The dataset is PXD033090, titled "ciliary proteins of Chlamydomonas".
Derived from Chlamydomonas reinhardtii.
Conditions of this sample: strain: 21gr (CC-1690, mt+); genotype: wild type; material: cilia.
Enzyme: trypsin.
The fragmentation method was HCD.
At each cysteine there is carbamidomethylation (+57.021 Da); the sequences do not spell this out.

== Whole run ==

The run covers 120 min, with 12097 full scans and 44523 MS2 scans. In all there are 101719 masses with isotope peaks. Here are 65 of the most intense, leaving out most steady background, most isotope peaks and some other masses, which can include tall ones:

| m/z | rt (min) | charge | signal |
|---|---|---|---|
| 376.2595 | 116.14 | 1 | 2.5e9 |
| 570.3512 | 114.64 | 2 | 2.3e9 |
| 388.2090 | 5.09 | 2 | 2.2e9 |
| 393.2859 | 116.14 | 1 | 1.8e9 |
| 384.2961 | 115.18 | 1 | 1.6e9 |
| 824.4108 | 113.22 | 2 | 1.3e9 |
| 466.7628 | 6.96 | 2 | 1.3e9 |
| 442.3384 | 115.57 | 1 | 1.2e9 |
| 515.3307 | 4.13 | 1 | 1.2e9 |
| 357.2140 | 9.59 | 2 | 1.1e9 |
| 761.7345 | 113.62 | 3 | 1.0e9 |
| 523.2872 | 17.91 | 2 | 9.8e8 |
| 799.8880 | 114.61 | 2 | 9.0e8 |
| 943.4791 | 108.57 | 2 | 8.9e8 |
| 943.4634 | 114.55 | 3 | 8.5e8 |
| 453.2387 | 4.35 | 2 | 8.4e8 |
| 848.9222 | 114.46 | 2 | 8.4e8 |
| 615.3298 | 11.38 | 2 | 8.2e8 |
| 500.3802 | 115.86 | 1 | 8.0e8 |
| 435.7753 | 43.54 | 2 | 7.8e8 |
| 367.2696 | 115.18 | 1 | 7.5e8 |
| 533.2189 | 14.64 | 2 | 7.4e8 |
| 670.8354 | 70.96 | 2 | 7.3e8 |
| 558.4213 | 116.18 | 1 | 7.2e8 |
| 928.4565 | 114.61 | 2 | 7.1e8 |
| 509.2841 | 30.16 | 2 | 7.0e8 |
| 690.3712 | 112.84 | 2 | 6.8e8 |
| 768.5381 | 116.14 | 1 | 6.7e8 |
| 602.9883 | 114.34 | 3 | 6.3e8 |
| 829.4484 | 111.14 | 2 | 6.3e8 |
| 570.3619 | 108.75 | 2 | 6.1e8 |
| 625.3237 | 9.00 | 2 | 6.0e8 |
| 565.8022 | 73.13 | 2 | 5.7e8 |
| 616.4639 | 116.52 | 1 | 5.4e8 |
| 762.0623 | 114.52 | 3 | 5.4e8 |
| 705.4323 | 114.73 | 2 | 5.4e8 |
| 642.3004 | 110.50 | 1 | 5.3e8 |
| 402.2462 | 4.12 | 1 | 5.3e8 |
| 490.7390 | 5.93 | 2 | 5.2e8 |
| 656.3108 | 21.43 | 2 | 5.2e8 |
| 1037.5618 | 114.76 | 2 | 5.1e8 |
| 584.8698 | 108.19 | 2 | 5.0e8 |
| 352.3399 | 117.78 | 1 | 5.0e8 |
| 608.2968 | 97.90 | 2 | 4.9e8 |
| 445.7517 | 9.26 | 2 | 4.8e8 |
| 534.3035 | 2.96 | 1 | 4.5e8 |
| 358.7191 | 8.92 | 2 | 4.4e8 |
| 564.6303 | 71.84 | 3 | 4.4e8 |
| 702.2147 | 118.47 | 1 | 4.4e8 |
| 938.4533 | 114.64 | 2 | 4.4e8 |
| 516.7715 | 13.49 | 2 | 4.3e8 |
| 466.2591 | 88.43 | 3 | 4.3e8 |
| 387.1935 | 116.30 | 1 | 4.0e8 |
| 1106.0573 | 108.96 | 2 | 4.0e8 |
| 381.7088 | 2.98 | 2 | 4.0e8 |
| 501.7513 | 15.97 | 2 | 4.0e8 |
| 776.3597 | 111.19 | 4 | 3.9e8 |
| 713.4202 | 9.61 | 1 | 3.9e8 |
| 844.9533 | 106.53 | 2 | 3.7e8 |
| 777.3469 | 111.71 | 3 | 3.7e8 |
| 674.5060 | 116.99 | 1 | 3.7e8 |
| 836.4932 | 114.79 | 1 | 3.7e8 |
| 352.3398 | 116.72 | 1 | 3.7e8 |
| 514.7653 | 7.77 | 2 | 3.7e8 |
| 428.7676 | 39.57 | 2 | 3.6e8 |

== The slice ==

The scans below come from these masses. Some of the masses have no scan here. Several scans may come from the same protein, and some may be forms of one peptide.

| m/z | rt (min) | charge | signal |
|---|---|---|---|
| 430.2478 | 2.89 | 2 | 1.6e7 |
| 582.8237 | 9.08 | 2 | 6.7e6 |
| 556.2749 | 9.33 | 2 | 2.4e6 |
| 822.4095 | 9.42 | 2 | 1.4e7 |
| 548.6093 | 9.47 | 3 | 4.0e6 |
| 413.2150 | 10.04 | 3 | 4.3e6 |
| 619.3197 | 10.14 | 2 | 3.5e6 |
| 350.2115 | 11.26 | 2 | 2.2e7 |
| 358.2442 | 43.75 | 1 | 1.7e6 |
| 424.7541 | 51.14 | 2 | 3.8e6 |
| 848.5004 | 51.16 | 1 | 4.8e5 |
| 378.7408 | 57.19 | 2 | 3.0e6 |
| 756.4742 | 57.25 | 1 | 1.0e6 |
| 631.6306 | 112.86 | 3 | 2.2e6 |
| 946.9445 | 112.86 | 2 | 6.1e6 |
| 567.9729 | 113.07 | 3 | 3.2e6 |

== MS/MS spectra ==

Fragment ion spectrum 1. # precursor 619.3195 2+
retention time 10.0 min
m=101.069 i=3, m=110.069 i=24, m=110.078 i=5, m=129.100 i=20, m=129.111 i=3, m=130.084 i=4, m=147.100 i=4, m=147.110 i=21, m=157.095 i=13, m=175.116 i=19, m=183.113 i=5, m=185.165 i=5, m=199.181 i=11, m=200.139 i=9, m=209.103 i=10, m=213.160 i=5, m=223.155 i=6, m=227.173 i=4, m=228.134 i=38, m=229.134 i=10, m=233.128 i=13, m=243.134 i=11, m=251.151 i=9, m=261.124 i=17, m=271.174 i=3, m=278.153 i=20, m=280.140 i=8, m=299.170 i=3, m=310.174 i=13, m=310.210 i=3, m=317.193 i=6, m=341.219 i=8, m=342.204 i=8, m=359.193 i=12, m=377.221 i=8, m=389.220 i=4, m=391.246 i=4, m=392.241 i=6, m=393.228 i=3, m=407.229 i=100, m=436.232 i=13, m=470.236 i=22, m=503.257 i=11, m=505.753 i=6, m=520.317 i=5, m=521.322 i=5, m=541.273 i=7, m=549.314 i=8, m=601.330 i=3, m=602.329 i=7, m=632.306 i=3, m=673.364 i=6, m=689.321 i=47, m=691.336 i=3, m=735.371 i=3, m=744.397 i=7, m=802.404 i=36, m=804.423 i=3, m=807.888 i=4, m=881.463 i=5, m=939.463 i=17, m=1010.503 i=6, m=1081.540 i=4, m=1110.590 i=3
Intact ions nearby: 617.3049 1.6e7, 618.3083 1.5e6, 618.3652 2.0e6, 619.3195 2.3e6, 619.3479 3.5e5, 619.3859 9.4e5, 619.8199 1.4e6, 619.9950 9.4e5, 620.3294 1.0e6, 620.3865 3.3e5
Rank 1: GVAAHLGEGEAAR
Probability correct: 0.99
Close rivals: nothing close
Source protein: SAM domain-containing protein (CHLRE_16g687966v5, A0A2K3CW66)
Peak identities:
- H immonium, 110.069
- a2+, 129.100
- b2+, 157.095
- y1+, 175.116
- a3+, 200.139
- internal AH, 209.103
- internal HL-CO, 223.155
- b3+, 228.134
- internal HL, 251.151
- a4+, 271.174
- internal AAH, 280.140
- b4+, 299.170
- y3+, 317.193
- b5+, 436.232
- y9++, 470.236
- y5+, 503.257
- y10++, 505.753
- a6+, 521.322
- y11++, 541.273
- b6+, 549.314
- y6+, 632.306
- y7+, 689.321
- b8+, 735.371
- y8+, 802.404
- y9+, 939.463
- y10+, 1010.503
- y11+, 1081.540

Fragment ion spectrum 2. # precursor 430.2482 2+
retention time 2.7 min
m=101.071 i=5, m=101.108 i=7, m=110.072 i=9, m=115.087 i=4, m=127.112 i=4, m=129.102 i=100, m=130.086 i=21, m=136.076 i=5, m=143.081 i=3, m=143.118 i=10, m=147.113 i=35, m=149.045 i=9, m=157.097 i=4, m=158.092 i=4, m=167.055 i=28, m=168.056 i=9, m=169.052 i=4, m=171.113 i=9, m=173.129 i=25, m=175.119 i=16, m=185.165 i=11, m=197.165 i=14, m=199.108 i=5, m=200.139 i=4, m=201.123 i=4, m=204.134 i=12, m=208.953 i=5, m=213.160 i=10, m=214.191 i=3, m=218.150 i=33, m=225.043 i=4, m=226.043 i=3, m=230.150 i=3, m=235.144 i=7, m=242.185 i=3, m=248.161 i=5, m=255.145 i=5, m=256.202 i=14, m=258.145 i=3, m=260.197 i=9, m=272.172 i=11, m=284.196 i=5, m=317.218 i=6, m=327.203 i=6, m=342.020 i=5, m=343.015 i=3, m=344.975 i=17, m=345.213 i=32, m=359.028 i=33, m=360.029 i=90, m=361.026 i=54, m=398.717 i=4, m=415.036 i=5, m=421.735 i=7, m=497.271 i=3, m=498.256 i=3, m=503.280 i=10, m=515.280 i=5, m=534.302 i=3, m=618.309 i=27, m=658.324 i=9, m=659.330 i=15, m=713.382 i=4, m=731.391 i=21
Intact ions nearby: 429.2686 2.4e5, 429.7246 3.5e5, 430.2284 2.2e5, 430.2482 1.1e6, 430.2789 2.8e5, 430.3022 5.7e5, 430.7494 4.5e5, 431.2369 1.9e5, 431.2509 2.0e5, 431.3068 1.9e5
Rank 1: KIDASPTK
Probability correct: 0.99
Close rivals: nothing close
Source protein: SAM domain-containing protein (CHLRE_16g687966v5, A0A2K3CW66)
Peak identities:
- a1+, 101.108
- y1-H2O+, 129.102
- y1-NH3+, 130.086
- y1+, 147.113
- a2+, 214.191
- y2-H2O+, 230.150
- b2+, 242.185
- y2+, 248.161
- b5++, 258.145
- y3-H2O+, 327.203
- y3+, 345.213
- parent-NH3++, 421.735
- b5-H2O+, 497.271
- b5-NH3+, 498.256
- y5+, 503.280
- b5+, 515.280
- y6+, 618.309
- b7+, 713.382
- y7+, 731.391

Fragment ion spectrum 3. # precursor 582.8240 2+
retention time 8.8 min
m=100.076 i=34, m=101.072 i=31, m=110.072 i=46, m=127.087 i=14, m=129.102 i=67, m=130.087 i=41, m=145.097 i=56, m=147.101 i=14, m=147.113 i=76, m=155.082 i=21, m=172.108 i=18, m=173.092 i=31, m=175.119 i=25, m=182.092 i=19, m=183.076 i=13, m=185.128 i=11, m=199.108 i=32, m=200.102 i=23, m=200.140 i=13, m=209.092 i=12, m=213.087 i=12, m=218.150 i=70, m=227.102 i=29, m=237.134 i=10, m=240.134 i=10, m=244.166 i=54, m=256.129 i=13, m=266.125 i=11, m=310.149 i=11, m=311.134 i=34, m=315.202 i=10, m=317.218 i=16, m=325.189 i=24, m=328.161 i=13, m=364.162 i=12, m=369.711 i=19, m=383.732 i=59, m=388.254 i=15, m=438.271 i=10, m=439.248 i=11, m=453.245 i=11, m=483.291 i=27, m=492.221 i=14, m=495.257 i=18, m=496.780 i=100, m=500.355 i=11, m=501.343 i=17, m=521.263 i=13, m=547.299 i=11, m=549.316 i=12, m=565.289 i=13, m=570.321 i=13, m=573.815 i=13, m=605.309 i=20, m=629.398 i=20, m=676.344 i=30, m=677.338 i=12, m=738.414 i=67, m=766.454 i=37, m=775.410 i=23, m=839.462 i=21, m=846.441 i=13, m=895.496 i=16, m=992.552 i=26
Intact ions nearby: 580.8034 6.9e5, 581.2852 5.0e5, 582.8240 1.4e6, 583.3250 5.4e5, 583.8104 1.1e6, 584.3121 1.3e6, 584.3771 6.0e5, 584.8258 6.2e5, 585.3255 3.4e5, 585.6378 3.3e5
Rank 1: ATPEHQLAVAK
Probability correct: 0.99
Close rivals: nothing close
Source protein: SAM domain-containing protein (CHLRE_16g687966v5, A0A2K3CW66)
Peak identities:
- Q immonium, 101.072
- H immonium, 110.072
- y1-H2O+, 129.102
- y1-NH3+, 130.087
- a2+, 145.097
- y1+, 147.113
- b2-H2O+, 155.082
- b2+, 173.092
- internal LA, 185.128
- internal TP, 199.108
- y2-H2O+, 200.140
- internal PE-H2O, 209.092
- y2+, 218.150
- internal PE, 227.102
- internal HQ, 266.125
- y6++, 315.202
- y3+, 317.218
- internal PEH, 364.162
- y7++, 383.732
- y4+, 388.254
- y8-H2O++, 439.248
- internal PEHQ, 492.221
- y9++, 496.780
- y5+, 501.343
- y10++, 547.299
- parent-H2O++, 573.815
- y6+, 629.398
- internal PEHQLA, 676.344
- y7+, 766.454
- y8+, 895.496
- y9+, 992.552

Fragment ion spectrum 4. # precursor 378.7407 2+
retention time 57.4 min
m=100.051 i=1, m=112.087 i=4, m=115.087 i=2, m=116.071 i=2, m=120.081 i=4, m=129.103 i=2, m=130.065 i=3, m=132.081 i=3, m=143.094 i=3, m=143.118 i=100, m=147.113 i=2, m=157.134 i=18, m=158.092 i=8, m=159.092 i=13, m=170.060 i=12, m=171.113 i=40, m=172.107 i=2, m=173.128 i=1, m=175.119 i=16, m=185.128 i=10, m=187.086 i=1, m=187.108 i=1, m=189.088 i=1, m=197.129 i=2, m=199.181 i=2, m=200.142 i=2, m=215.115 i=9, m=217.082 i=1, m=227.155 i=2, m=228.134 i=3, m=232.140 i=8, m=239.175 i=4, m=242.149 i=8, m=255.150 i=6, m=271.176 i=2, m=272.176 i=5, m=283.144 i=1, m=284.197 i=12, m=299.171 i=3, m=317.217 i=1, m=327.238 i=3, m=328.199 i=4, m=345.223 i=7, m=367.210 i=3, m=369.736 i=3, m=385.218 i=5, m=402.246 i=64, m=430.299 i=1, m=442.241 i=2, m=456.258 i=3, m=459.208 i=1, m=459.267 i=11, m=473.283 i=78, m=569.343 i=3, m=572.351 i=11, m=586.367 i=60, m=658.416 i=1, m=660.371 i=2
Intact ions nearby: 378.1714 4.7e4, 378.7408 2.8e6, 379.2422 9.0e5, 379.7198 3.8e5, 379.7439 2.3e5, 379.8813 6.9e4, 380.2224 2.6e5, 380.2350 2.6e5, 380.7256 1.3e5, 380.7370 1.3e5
Rank 1: GILAGLGR
Probability correct: 0.95
Close rivals: nothing close
Source protein: SAM domain-containing protein (CHLRE_16g687966v5, A0A2K3CW66)
Peak identities:
- R-NH3 immonium, 112.087
- a2+, 143.118
- internal LA-CO, 157.134
- y1-NH3+, 158.092
- b2+, 171.113
- y1+, 175.119
- internal LA, 185.128
- y2-NH3+, 215.115
- internal GLG, 228.134
- y2+, 232.140
- internal LAG, 242.149
- b3+, 284.197
- internal AGLG, 299.171
- y3-NH3+, 328.199
- y3+, 345.223
- parent-H2O++, 369.736
- y4-NH3+, 385.218
- y4+, 402.246
- y5-NH3+, 456.258
- y5+, 473.283
- y6-NH3+, 569.343
- y6+, 586.367

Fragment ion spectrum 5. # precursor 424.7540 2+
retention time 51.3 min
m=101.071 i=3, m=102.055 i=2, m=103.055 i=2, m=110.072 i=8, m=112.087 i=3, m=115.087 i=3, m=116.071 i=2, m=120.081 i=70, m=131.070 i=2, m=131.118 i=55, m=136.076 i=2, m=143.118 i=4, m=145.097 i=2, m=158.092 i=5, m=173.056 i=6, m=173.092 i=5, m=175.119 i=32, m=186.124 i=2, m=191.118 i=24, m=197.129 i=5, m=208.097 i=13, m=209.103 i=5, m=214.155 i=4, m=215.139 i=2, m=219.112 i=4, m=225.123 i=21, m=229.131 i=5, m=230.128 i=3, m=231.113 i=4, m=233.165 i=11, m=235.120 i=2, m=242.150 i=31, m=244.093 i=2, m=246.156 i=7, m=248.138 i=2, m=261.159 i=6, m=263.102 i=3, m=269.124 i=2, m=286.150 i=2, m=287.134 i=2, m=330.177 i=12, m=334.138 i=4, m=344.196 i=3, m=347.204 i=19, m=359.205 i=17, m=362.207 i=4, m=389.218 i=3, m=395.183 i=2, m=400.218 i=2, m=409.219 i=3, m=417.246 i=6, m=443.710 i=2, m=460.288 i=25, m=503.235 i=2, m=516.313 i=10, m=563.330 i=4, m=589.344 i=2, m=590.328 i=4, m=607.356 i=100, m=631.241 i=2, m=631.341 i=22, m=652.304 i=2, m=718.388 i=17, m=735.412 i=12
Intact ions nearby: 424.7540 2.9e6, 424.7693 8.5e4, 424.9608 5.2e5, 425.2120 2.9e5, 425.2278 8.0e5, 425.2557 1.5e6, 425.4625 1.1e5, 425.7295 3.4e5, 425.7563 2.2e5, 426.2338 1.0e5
Rank 1: LQFITAR
Probability correct: 0.99
Close rivals: nothing close
Source protein: SAM domain-containing protein (CHLRE_16g687966v5, A0A2K3CW66)
Peak identities:
- Q immonium, 101.071
- R-NH3 immonium, 112.087
- F immonium, 120.081
- internal TA-CO, 145.097
- y1-NH3+, 158.092
- internal TA, 173.092
- y1+, 175.119
- internal IT-H2O, 197.129
- a2+, 214.155
- internal IT, 215.139
- b2-NH3+, 225.123
- y2-NH3+, 229.131
- internal FI-CO, 233.165
- b2+, 242.150
- y2+, 246.156
- internal FI, 261.159
- y3-NH3+, 330.177
- internal FIT-H2O, 344.196
- y3+, 347.204
- y6-H2O++, 359.205
- internal FIT, 362.207
- b3+, 389.218
- y4+, 460.288
- y5-H2O+, 589.344
- y5-NH3+, 590.328
- y5+, 607.356
- y6-NH3+, 718.388
- y6+, 735.412

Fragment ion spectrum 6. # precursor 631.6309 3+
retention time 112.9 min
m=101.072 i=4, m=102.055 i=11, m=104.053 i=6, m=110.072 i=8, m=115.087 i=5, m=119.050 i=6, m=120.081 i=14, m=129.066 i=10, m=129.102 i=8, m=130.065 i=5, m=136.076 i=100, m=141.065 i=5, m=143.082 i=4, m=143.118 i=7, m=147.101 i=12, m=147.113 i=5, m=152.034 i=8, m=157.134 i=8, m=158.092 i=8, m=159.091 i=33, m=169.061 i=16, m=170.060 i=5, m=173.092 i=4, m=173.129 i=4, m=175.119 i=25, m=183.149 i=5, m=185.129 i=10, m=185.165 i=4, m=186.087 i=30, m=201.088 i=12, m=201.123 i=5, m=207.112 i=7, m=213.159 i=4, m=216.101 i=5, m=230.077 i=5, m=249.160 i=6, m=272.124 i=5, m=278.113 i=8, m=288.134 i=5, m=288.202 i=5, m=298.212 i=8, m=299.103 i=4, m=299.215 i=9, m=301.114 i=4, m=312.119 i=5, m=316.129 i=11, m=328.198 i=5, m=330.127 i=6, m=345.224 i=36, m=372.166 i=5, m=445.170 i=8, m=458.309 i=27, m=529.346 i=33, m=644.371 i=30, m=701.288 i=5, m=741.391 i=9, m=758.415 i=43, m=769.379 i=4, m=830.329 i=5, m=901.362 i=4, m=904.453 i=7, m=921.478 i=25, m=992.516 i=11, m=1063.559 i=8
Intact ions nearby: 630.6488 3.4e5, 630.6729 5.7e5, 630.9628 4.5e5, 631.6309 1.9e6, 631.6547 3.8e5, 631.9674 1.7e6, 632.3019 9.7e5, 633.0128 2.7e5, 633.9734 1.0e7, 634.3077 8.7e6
Rank 1: GQWEEAEAAYNDAIGLR
Probability correct: 0.99
Close rivals: nothing close
Source protein: SAM domain-containing protein (CHLRE_16g687966v5, A0A2K3CW66)
Peak identities:
- Q immonium, 101.072
- E immonium, 102.055
- internal AA-CO, 115.087
- Y immonium, 136.076
- internal AA, 143.082
- internal AI-CO, 157.134
- a2+, 158.092
- W immonium, 159.091
- b2-NH3+, 169.061
- internal EA-CO, 173.092
- y1+, 175.119
- internal AI, 185.129
- b2+, 186.087
- internal EA, 201.088
- internal ND, 230.077
- internal AEA, 272.124
- internal YN, 278.113
- internal WE-CO, 288.134
- y2+, 288.202
- internal NDA, 301.114
- internal EEA-H2O, 312.119
- internal WE, 316.129
- y3-NH3+, 328.198
- internal EEA, 330.127
- y3+, 345.224
- b3+, 372.166
- internal WEE, 445.170
- y4+, 458.309
- y5+, 529.346
- y6+, 644.371
- b6+, 701.288
- y7-NH3+, 741.391
- y7+, 758.415
- b7+, 830.329
- b8+, 901.362
- y8-NH3+, 904.453
- y8+, 921.478
- y9+, 992.516
- y10+, 1063.559

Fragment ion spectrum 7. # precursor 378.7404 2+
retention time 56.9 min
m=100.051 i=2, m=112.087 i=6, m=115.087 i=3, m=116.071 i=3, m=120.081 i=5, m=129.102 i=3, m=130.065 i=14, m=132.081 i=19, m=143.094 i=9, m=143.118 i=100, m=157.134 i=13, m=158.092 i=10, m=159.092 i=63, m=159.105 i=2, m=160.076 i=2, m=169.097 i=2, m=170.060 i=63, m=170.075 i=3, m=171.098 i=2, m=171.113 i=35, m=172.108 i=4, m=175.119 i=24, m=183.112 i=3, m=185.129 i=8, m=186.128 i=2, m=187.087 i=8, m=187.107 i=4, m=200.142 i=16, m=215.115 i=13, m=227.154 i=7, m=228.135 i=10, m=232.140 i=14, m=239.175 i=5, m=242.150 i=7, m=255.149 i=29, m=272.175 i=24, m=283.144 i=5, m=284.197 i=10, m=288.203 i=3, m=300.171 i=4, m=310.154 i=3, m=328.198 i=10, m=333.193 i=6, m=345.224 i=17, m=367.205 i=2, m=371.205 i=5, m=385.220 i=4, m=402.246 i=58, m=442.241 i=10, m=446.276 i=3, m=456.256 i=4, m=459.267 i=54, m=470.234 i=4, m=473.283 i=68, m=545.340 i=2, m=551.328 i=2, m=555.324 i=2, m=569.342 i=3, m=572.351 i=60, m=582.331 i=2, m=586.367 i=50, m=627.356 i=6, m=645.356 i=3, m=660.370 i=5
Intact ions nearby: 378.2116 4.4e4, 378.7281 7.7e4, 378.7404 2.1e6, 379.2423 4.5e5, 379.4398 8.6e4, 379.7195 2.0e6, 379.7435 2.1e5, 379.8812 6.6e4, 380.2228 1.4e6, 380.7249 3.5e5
Same precursor as scan 4. The peaks in common include scan 4's b2+, b3+, y1+, y2+, y3+, y4+, y5+ and y6+.
Rank 1: GILAGLGR
Probability correct: 0.95
Close rivals: nothing close
Source protein: SAM domain-containing protein (CHLRE_16g687966v5, A0A2K3CW66)
Peak identities:
- R-NH3 immonium, 112.087
- a2+, 143.118
- internal LA-CO, 157.134
- y1-NH3+, 158.092
- b2+, 171.113
- y1+, 175.119
- internal LA, 185.129
- y2-NH3+, 215.115
- internal GLG, 228.135
- y2+, 232.140
- internal LAG, 242.150
- b3+, 284.197
- y3-NH3+, 328.198
- y3+, 345.224
- y4-NH3+, 385.220
- y4+, 402.246
- y5-NH3+, 456.256
- y5+, 473.283
- y6-NH3+, 569.342
- y6+, 586.367

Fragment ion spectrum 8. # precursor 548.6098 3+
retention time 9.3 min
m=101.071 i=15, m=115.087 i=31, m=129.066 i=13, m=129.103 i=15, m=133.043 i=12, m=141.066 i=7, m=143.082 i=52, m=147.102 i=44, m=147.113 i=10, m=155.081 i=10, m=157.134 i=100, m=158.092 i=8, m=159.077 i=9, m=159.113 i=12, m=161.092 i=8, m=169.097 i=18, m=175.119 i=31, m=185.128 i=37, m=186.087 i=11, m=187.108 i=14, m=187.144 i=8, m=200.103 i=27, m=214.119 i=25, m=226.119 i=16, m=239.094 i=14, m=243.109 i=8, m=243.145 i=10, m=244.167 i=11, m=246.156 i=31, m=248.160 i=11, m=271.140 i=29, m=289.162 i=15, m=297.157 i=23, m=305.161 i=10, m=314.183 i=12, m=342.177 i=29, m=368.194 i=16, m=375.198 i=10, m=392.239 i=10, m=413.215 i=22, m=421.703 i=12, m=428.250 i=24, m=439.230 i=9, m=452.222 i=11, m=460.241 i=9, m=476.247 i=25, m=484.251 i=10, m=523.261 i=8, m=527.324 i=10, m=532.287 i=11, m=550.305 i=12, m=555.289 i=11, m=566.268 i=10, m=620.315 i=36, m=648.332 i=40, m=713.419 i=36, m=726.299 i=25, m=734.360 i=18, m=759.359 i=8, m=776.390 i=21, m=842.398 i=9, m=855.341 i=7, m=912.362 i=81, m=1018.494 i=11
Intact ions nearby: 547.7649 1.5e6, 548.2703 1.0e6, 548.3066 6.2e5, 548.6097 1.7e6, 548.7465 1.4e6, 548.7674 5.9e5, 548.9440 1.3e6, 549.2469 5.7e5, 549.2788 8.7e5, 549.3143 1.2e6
Rank 1: AAAGAAAAAGGQQTATEAR
Probability correct: 0.99
Close rivals: nothing close
Source protein: SAM domain-containing protein (CHLRE_16g687966v5, A0A2K3CW66)
Peak identities:
- Q immonium, 101.071
- a2+, 115.087
- b2+, 143.082
- y1-NH3+, 158.092
- y1+, 175.119
- internal AGG, 186.087
- internal AAG, 200.103
- b3+, 214.119
- internal GGQ, 243.109
- a4+, 243.145
- y2+, 246.156
- b4+, 271.140
- a5+, 314.183
- b5+, 342.177
- y3+, 375.198
- b6+, 413.215
- y4+, 476.247
- b7+, 484.251
- b8+, 555.289
- y6+, 648.332
- y7-NH3+, 759.359
- y7+, 776.390
- y10+, 1018.494

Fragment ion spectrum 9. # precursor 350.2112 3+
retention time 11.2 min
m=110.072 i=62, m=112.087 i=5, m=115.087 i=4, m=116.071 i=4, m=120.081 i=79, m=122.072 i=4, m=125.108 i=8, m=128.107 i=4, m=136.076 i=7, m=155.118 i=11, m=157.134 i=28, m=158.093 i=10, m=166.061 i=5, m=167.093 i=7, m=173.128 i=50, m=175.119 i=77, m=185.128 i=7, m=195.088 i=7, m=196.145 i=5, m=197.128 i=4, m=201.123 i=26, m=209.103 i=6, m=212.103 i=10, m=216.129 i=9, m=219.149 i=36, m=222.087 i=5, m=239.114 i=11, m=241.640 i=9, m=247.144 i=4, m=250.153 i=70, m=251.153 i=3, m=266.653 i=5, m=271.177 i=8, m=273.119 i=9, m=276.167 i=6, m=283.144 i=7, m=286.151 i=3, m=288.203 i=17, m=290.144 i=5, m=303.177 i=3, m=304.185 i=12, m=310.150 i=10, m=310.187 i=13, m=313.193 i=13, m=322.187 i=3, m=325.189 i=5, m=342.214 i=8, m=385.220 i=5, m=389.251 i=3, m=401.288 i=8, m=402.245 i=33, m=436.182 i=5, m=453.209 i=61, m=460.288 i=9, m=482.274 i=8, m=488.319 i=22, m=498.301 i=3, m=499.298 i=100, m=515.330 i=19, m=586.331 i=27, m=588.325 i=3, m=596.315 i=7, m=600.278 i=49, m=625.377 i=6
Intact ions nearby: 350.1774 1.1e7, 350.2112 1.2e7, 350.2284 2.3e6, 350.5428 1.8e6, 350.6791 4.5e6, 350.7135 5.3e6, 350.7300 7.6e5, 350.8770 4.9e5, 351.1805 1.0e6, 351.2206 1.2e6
Rank 1: THALHSLLR isolated at M+1
Probability correct: 0.90
Close rivals: nothing close
Source protein: SAM domain-containing protein (CHLRE_16g687966v5, A0A2K3CW66)
Peak identities:
- H immonium, 110.072
- R-NH3 immonium, 112.087
- y1-NH3+, 158.093
- y1+, 175.119
- b2+, 239.114
- y2-NH3+, 271.177
- y2+, 288.203
- y5-H2O++, 304.185
- b3+, 310.150
- y5++, 313.193
- internal HAL, 322.187
- y3+, 401.288
- y4+, 488.319
- y5+, 625.377

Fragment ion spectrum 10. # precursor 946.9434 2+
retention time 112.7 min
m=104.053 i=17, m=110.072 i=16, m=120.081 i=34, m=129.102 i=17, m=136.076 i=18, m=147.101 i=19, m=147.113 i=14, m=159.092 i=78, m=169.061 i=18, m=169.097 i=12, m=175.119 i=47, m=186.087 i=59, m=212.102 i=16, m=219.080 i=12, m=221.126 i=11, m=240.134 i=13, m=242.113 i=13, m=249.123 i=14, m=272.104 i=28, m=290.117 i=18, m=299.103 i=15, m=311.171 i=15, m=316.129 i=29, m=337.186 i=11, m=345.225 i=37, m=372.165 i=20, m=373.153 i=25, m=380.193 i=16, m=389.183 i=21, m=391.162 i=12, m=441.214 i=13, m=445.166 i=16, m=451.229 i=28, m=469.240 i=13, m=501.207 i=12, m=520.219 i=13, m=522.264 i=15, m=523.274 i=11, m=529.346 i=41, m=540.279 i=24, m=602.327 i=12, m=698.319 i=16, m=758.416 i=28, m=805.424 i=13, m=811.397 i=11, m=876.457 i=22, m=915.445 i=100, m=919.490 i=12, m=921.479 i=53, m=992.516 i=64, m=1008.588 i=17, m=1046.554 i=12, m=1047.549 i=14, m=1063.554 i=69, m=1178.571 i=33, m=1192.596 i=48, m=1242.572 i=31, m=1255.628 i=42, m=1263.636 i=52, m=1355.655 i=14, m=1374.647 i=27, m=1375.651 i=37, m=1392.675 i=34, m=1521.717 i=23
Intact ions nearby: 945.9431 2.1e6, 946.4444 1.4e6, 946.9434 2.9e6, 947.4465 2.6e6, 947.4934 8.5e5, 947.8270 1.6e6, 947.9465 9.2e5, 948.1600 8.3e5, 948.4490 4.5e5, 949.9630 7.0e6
The same neutral mass as scan 6, at another charge and at about the same time. The peaks in common include scan 6's b3+, y1+, y3+, y5+, y7+, y8+, y9+ and y10+.
Rank 1: GQWEEAEAAYNDAIGLR
Probability correct: 0.99
Close rivals: nothing close
Source protein: SAM domain-containing protein (CHLRE_16g687966v5, A0A2K3CW66)
Peak identities:
- Y immonium, 136.076
- W immonium, 159.092
- b2-NH3+, 169.061
- y1+, 175.119
- b2+, 186.087
- internal WE, 316.129
- y3+, 345.225
- b3+, 372.165
- b4+, 501.207
- y10-H2O++, 523.274
- y5+, 529.346
- y7+, 758.416
- y8+, 921.479
- y9+, 992.516
- y10+, 1063.554
- y11+, 1192.596
- y12+, 1263.636
- y13-NH3+, 1375.651
- y13+, 1392.675
- y14+, 1521.717

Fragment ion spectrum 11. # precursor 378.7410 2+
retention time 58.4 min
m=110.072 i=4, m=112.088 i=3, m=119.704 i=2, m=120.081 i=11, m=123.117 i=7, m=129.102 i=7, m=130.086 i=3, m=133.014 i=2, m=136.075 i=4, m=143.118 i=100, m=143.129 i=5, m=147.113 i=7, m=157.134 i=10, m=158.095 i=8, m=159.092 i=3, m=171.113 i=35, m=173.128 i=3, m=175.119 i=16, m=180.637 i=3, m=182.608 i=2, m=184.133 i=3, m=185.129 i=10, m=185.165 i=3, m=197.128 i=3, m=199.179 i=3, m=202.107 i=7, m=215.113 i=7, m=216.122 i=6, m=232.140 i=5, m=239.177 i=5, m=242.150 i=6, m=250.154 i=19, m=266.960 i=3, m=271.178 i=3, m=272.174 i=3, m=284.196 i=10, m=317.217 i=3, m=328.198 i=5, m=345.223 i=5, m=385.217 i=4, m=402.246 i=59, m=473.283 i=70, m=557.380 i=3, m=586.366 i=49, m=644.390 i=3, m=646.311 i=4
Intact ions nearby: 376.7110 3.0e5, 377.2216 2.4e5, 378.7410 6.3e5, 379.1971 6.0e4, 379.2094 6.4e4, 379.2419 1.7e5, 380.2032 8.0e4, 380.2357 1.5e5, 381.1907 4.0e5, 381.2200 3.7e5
Same precursor as scan 4. Recurring here: that scan's b2+, b3+, y1+, y2+, y3+, y4+, y5+ and y6+.
Rank 1: GILAGLGR
Probability correct: 0.95
Close rivals: nothing close
Source protein: SAM domain-containing protein (CHLRE_16g687966v5, A0A2K3CW66)
Peak identities:
- R-NH3 immonium, 112.088
- a2+, 143.118
- internal LA-CO, 157.134
- y1-NH3+, 158.095
- b2+, 171.113
- y1+, 175.119
- internal LA, 185.129
- y2-NH3+, 215.113
- y2+, 232.140
- internal LAG, 242.150
- b3+, 284.196
- y3-NH3+, 328.198
- y3+, 345.223
- y4-NH3+, 385.217
- y4+, 402.246
- y5+, 473.283
- y6+, 586.366

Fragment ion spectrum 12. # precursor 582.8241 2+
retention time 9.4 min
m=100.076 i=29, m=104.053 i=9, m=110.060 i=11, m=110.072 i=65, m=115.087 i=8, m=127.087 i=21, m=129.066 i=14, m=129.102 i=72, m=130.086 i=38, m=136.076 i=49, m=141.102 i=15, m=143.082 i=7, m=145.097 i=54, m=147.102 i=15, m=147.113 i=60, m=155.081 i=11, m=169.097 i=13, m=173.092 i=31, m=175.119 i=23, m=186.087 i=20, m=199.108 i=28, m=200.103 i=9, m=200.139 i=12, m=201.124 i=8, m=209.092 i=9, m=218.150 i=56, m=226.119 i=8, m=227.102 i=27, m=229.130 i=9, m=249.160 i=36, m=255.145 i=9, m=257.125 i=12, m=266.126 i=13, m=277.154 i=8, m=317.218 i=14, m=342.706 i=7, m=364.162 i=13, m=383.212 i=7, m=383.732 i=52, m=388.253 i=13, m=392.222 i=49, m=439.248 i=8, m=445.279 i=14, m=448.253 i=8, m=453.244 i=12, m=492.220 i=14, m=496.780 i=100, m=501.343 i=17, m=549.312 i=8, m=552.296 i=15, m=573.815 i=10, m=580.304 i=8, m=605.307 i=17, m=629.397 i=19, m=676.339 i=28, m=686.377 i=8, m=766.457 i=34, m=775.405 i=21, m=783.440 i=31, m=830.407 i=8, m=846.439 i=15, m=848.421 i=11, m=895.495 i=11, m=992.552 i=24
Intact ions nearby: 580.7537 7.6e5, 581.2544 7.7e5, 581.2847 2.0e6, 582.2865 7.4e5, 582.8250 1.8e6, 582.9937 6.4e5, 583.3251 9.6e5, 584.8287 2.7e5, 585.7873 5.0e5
Same precursor as scan 3. Shared peaks include scan 3's y4+, y5+, y6+, y7+, y7++, y8+, y9+ and y9++.
Rank 1: ATPEHQLAVAK
Probability correct: 0.99
Close rivals: nothing close
Source protein: SAM domain-containing protein (CHLRE_16g687966v5, A0A2K3CW66)
Peak identities:
- H immonium, 110.072
- y1-H2O+, 129.102
- y1-NH3+, 130.086
- a2+, 145.097
- y1+, 147.113
- b2-H2O+, 155.081
- b2+, 173.092
- internal TP, 199.108
- y2-H2O+, 200.139
- y2-NH3+, 201.124
- internal PE-H2O, 209.092
- y2+, 218.150
- internal PE, 227.102
- internal HQ, 266.126
- y3+, 317.218
- internal PEH, 364.162
- y7++, 383.732
- y4+, 388.253
- y8-H2O++, 439.248
- y8++, 448.253
- internal PEHQ, 492.220
- y9++, 496.780
- y5+, 501.343
- parent-H2O++, 573.815
- internal PEHQL, 605.307
- y6+, 629.397
- internal PEHQLA, 676.339
- y7+, 766.457
- b8-H2O+, 830.407
- b8+, 848.421
- y8+, 895.495
- y9+, 992.552

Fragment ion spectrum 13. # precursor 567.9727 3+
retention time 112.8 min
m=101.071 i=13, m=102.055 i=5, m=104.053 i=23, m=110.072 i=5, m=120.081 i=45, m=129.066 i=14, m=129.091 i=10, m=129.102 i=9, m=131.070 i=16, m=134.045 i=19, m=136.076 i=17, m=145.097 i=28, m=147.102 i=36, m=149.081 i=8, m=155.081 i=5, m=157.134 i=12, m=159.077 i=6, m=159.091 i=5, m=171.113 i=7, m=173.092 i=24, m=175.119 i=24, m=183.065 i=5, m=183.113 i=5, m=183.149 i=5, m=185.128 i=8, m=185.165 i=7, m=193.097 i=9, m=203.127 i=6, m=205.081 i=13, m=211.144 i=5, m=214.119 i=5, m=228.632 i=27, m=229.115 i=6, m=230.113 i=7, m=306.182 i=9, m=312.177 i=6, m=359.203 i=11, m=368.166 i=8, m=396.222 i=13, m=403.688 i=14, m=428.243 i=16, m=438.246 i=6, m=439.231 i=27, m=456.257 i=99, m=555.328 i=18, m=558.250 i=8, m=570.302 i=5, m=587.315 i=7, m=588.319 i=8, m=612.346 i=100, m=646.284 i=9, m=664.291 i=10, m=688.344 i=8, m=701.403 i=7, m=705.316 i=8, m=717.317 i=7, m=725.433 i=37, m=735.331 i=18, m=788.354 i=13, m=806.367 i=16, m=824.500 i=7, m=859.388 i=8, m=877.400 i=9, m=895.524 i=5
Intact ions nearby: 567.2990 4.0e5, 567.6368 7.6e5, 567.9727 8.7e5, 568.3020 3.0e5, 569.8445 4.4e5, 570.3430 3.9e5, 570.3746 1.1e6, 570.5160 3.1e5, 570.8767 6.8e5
Rank 1: TAFSDAAAAAVLGVPPSR isolated at M+1
Probability correct: 0.99
Close rivals: nothing close
Source protein: SAM domain-containing protein (CHLRE_16g687966v5, A0A2K3CW66)
Peak identities:
- F immonium, 120.081
- a2+, 145.097
- b2-H2O+, 155.081
- internal AV, 171.113
- b2+, 173.092
- y1+, 175.119
- internal AAA, 214.119
- y4++, 228.632
- y3+, 359.203
- y4-H2O+, 438.246
- y4-NH3+, 439.231
- y4+, 456.257
- y5+, 555.328
- y6+, 612.346
- b7-H2O+, 646.284
- b7+, 664.291
- b8-H2O+, 717.317
- y7+, 725.433
- b8+, 735.331
- b9-H2O+, 788.354
- b9+, 806.367
- y8+, 824.500
- b10-H2O+, 859.388
- b10+, 877.400

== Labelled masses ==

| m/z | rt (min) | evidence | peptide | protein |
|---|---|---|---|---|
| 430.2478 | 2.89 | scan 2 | KIDASPTK | SAM domain-containing protein (A0A2K3CW66) |
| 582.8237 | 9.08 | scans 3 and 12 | ATPEHQLAVAK | SAM domain-containing protein (A0A2K3CW66) |
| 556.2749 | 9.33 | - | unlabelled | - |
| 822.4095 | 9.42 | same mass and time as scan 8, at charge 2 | AAAGAAAAAGGQQTATEAR | SAM domain-containing protein (A0A2K3CW66) |
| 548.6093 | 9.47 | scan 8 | AAAGAAAAAGGQQTATEAR | SAM domain-containing protein (A0A2K3CW66) |
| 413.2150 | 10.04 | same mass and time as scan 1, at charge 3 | GVAAHLGEGEAAR | SAM domain-containing protein (A0A2K3CW66) |
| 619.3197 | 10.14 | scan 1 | GVAAHLGEGEAAR | SAM domain-containing protein (A0A2K3CW66) |
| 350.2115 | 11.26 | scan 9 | THALHSLLR isolated at M+1 | SAM domain-containing protein (A0A2K3CW66) |
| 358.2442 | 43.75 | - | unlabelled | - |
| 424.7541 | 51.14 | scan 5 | LQFITAR | SAM domain-containing protein (A0A2K3CW66) |
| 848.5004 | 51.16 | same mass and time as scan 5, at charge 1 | LQFITAR | SAM domain-containing protein (A0A2K3CW66) |
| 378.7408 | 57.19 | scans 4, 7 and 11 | GILAGLGR | SAM domain-containing protein (A0A2K3CW66) |
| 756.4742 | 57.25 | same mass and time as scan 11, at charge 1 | GILAGLGR | SAM domain-containing protein (A0A2K3CW66) |
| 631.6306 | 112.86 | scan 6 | GQWEEAEAAYNDAIGLR | SAM domain-containing protein (A0A2K3CW66) |
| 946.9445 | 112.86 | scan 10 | GQWEEAEAAYNDAIGLR | SAM domain-containing protein (A0A2K3CW66) |
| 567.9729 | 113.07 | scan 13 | TAFSDAAAAAVLGVPPSR isolated at M+1 | SAM domain-containing protein (A0A2K3CW66) |

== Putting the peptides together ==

- Scans 1, 2, 3, 4, 5, 6, 7, 8, 9, 10, 11, 12 and 13: 9 peptides of SAM domain-containing protein (CHLRE_16g687966v5, A0A2K3CW66). These scans cover residues 763-775, 845-862, 865-872, 883-910, 996-1021 and 1122-1138 of its 1307 residues.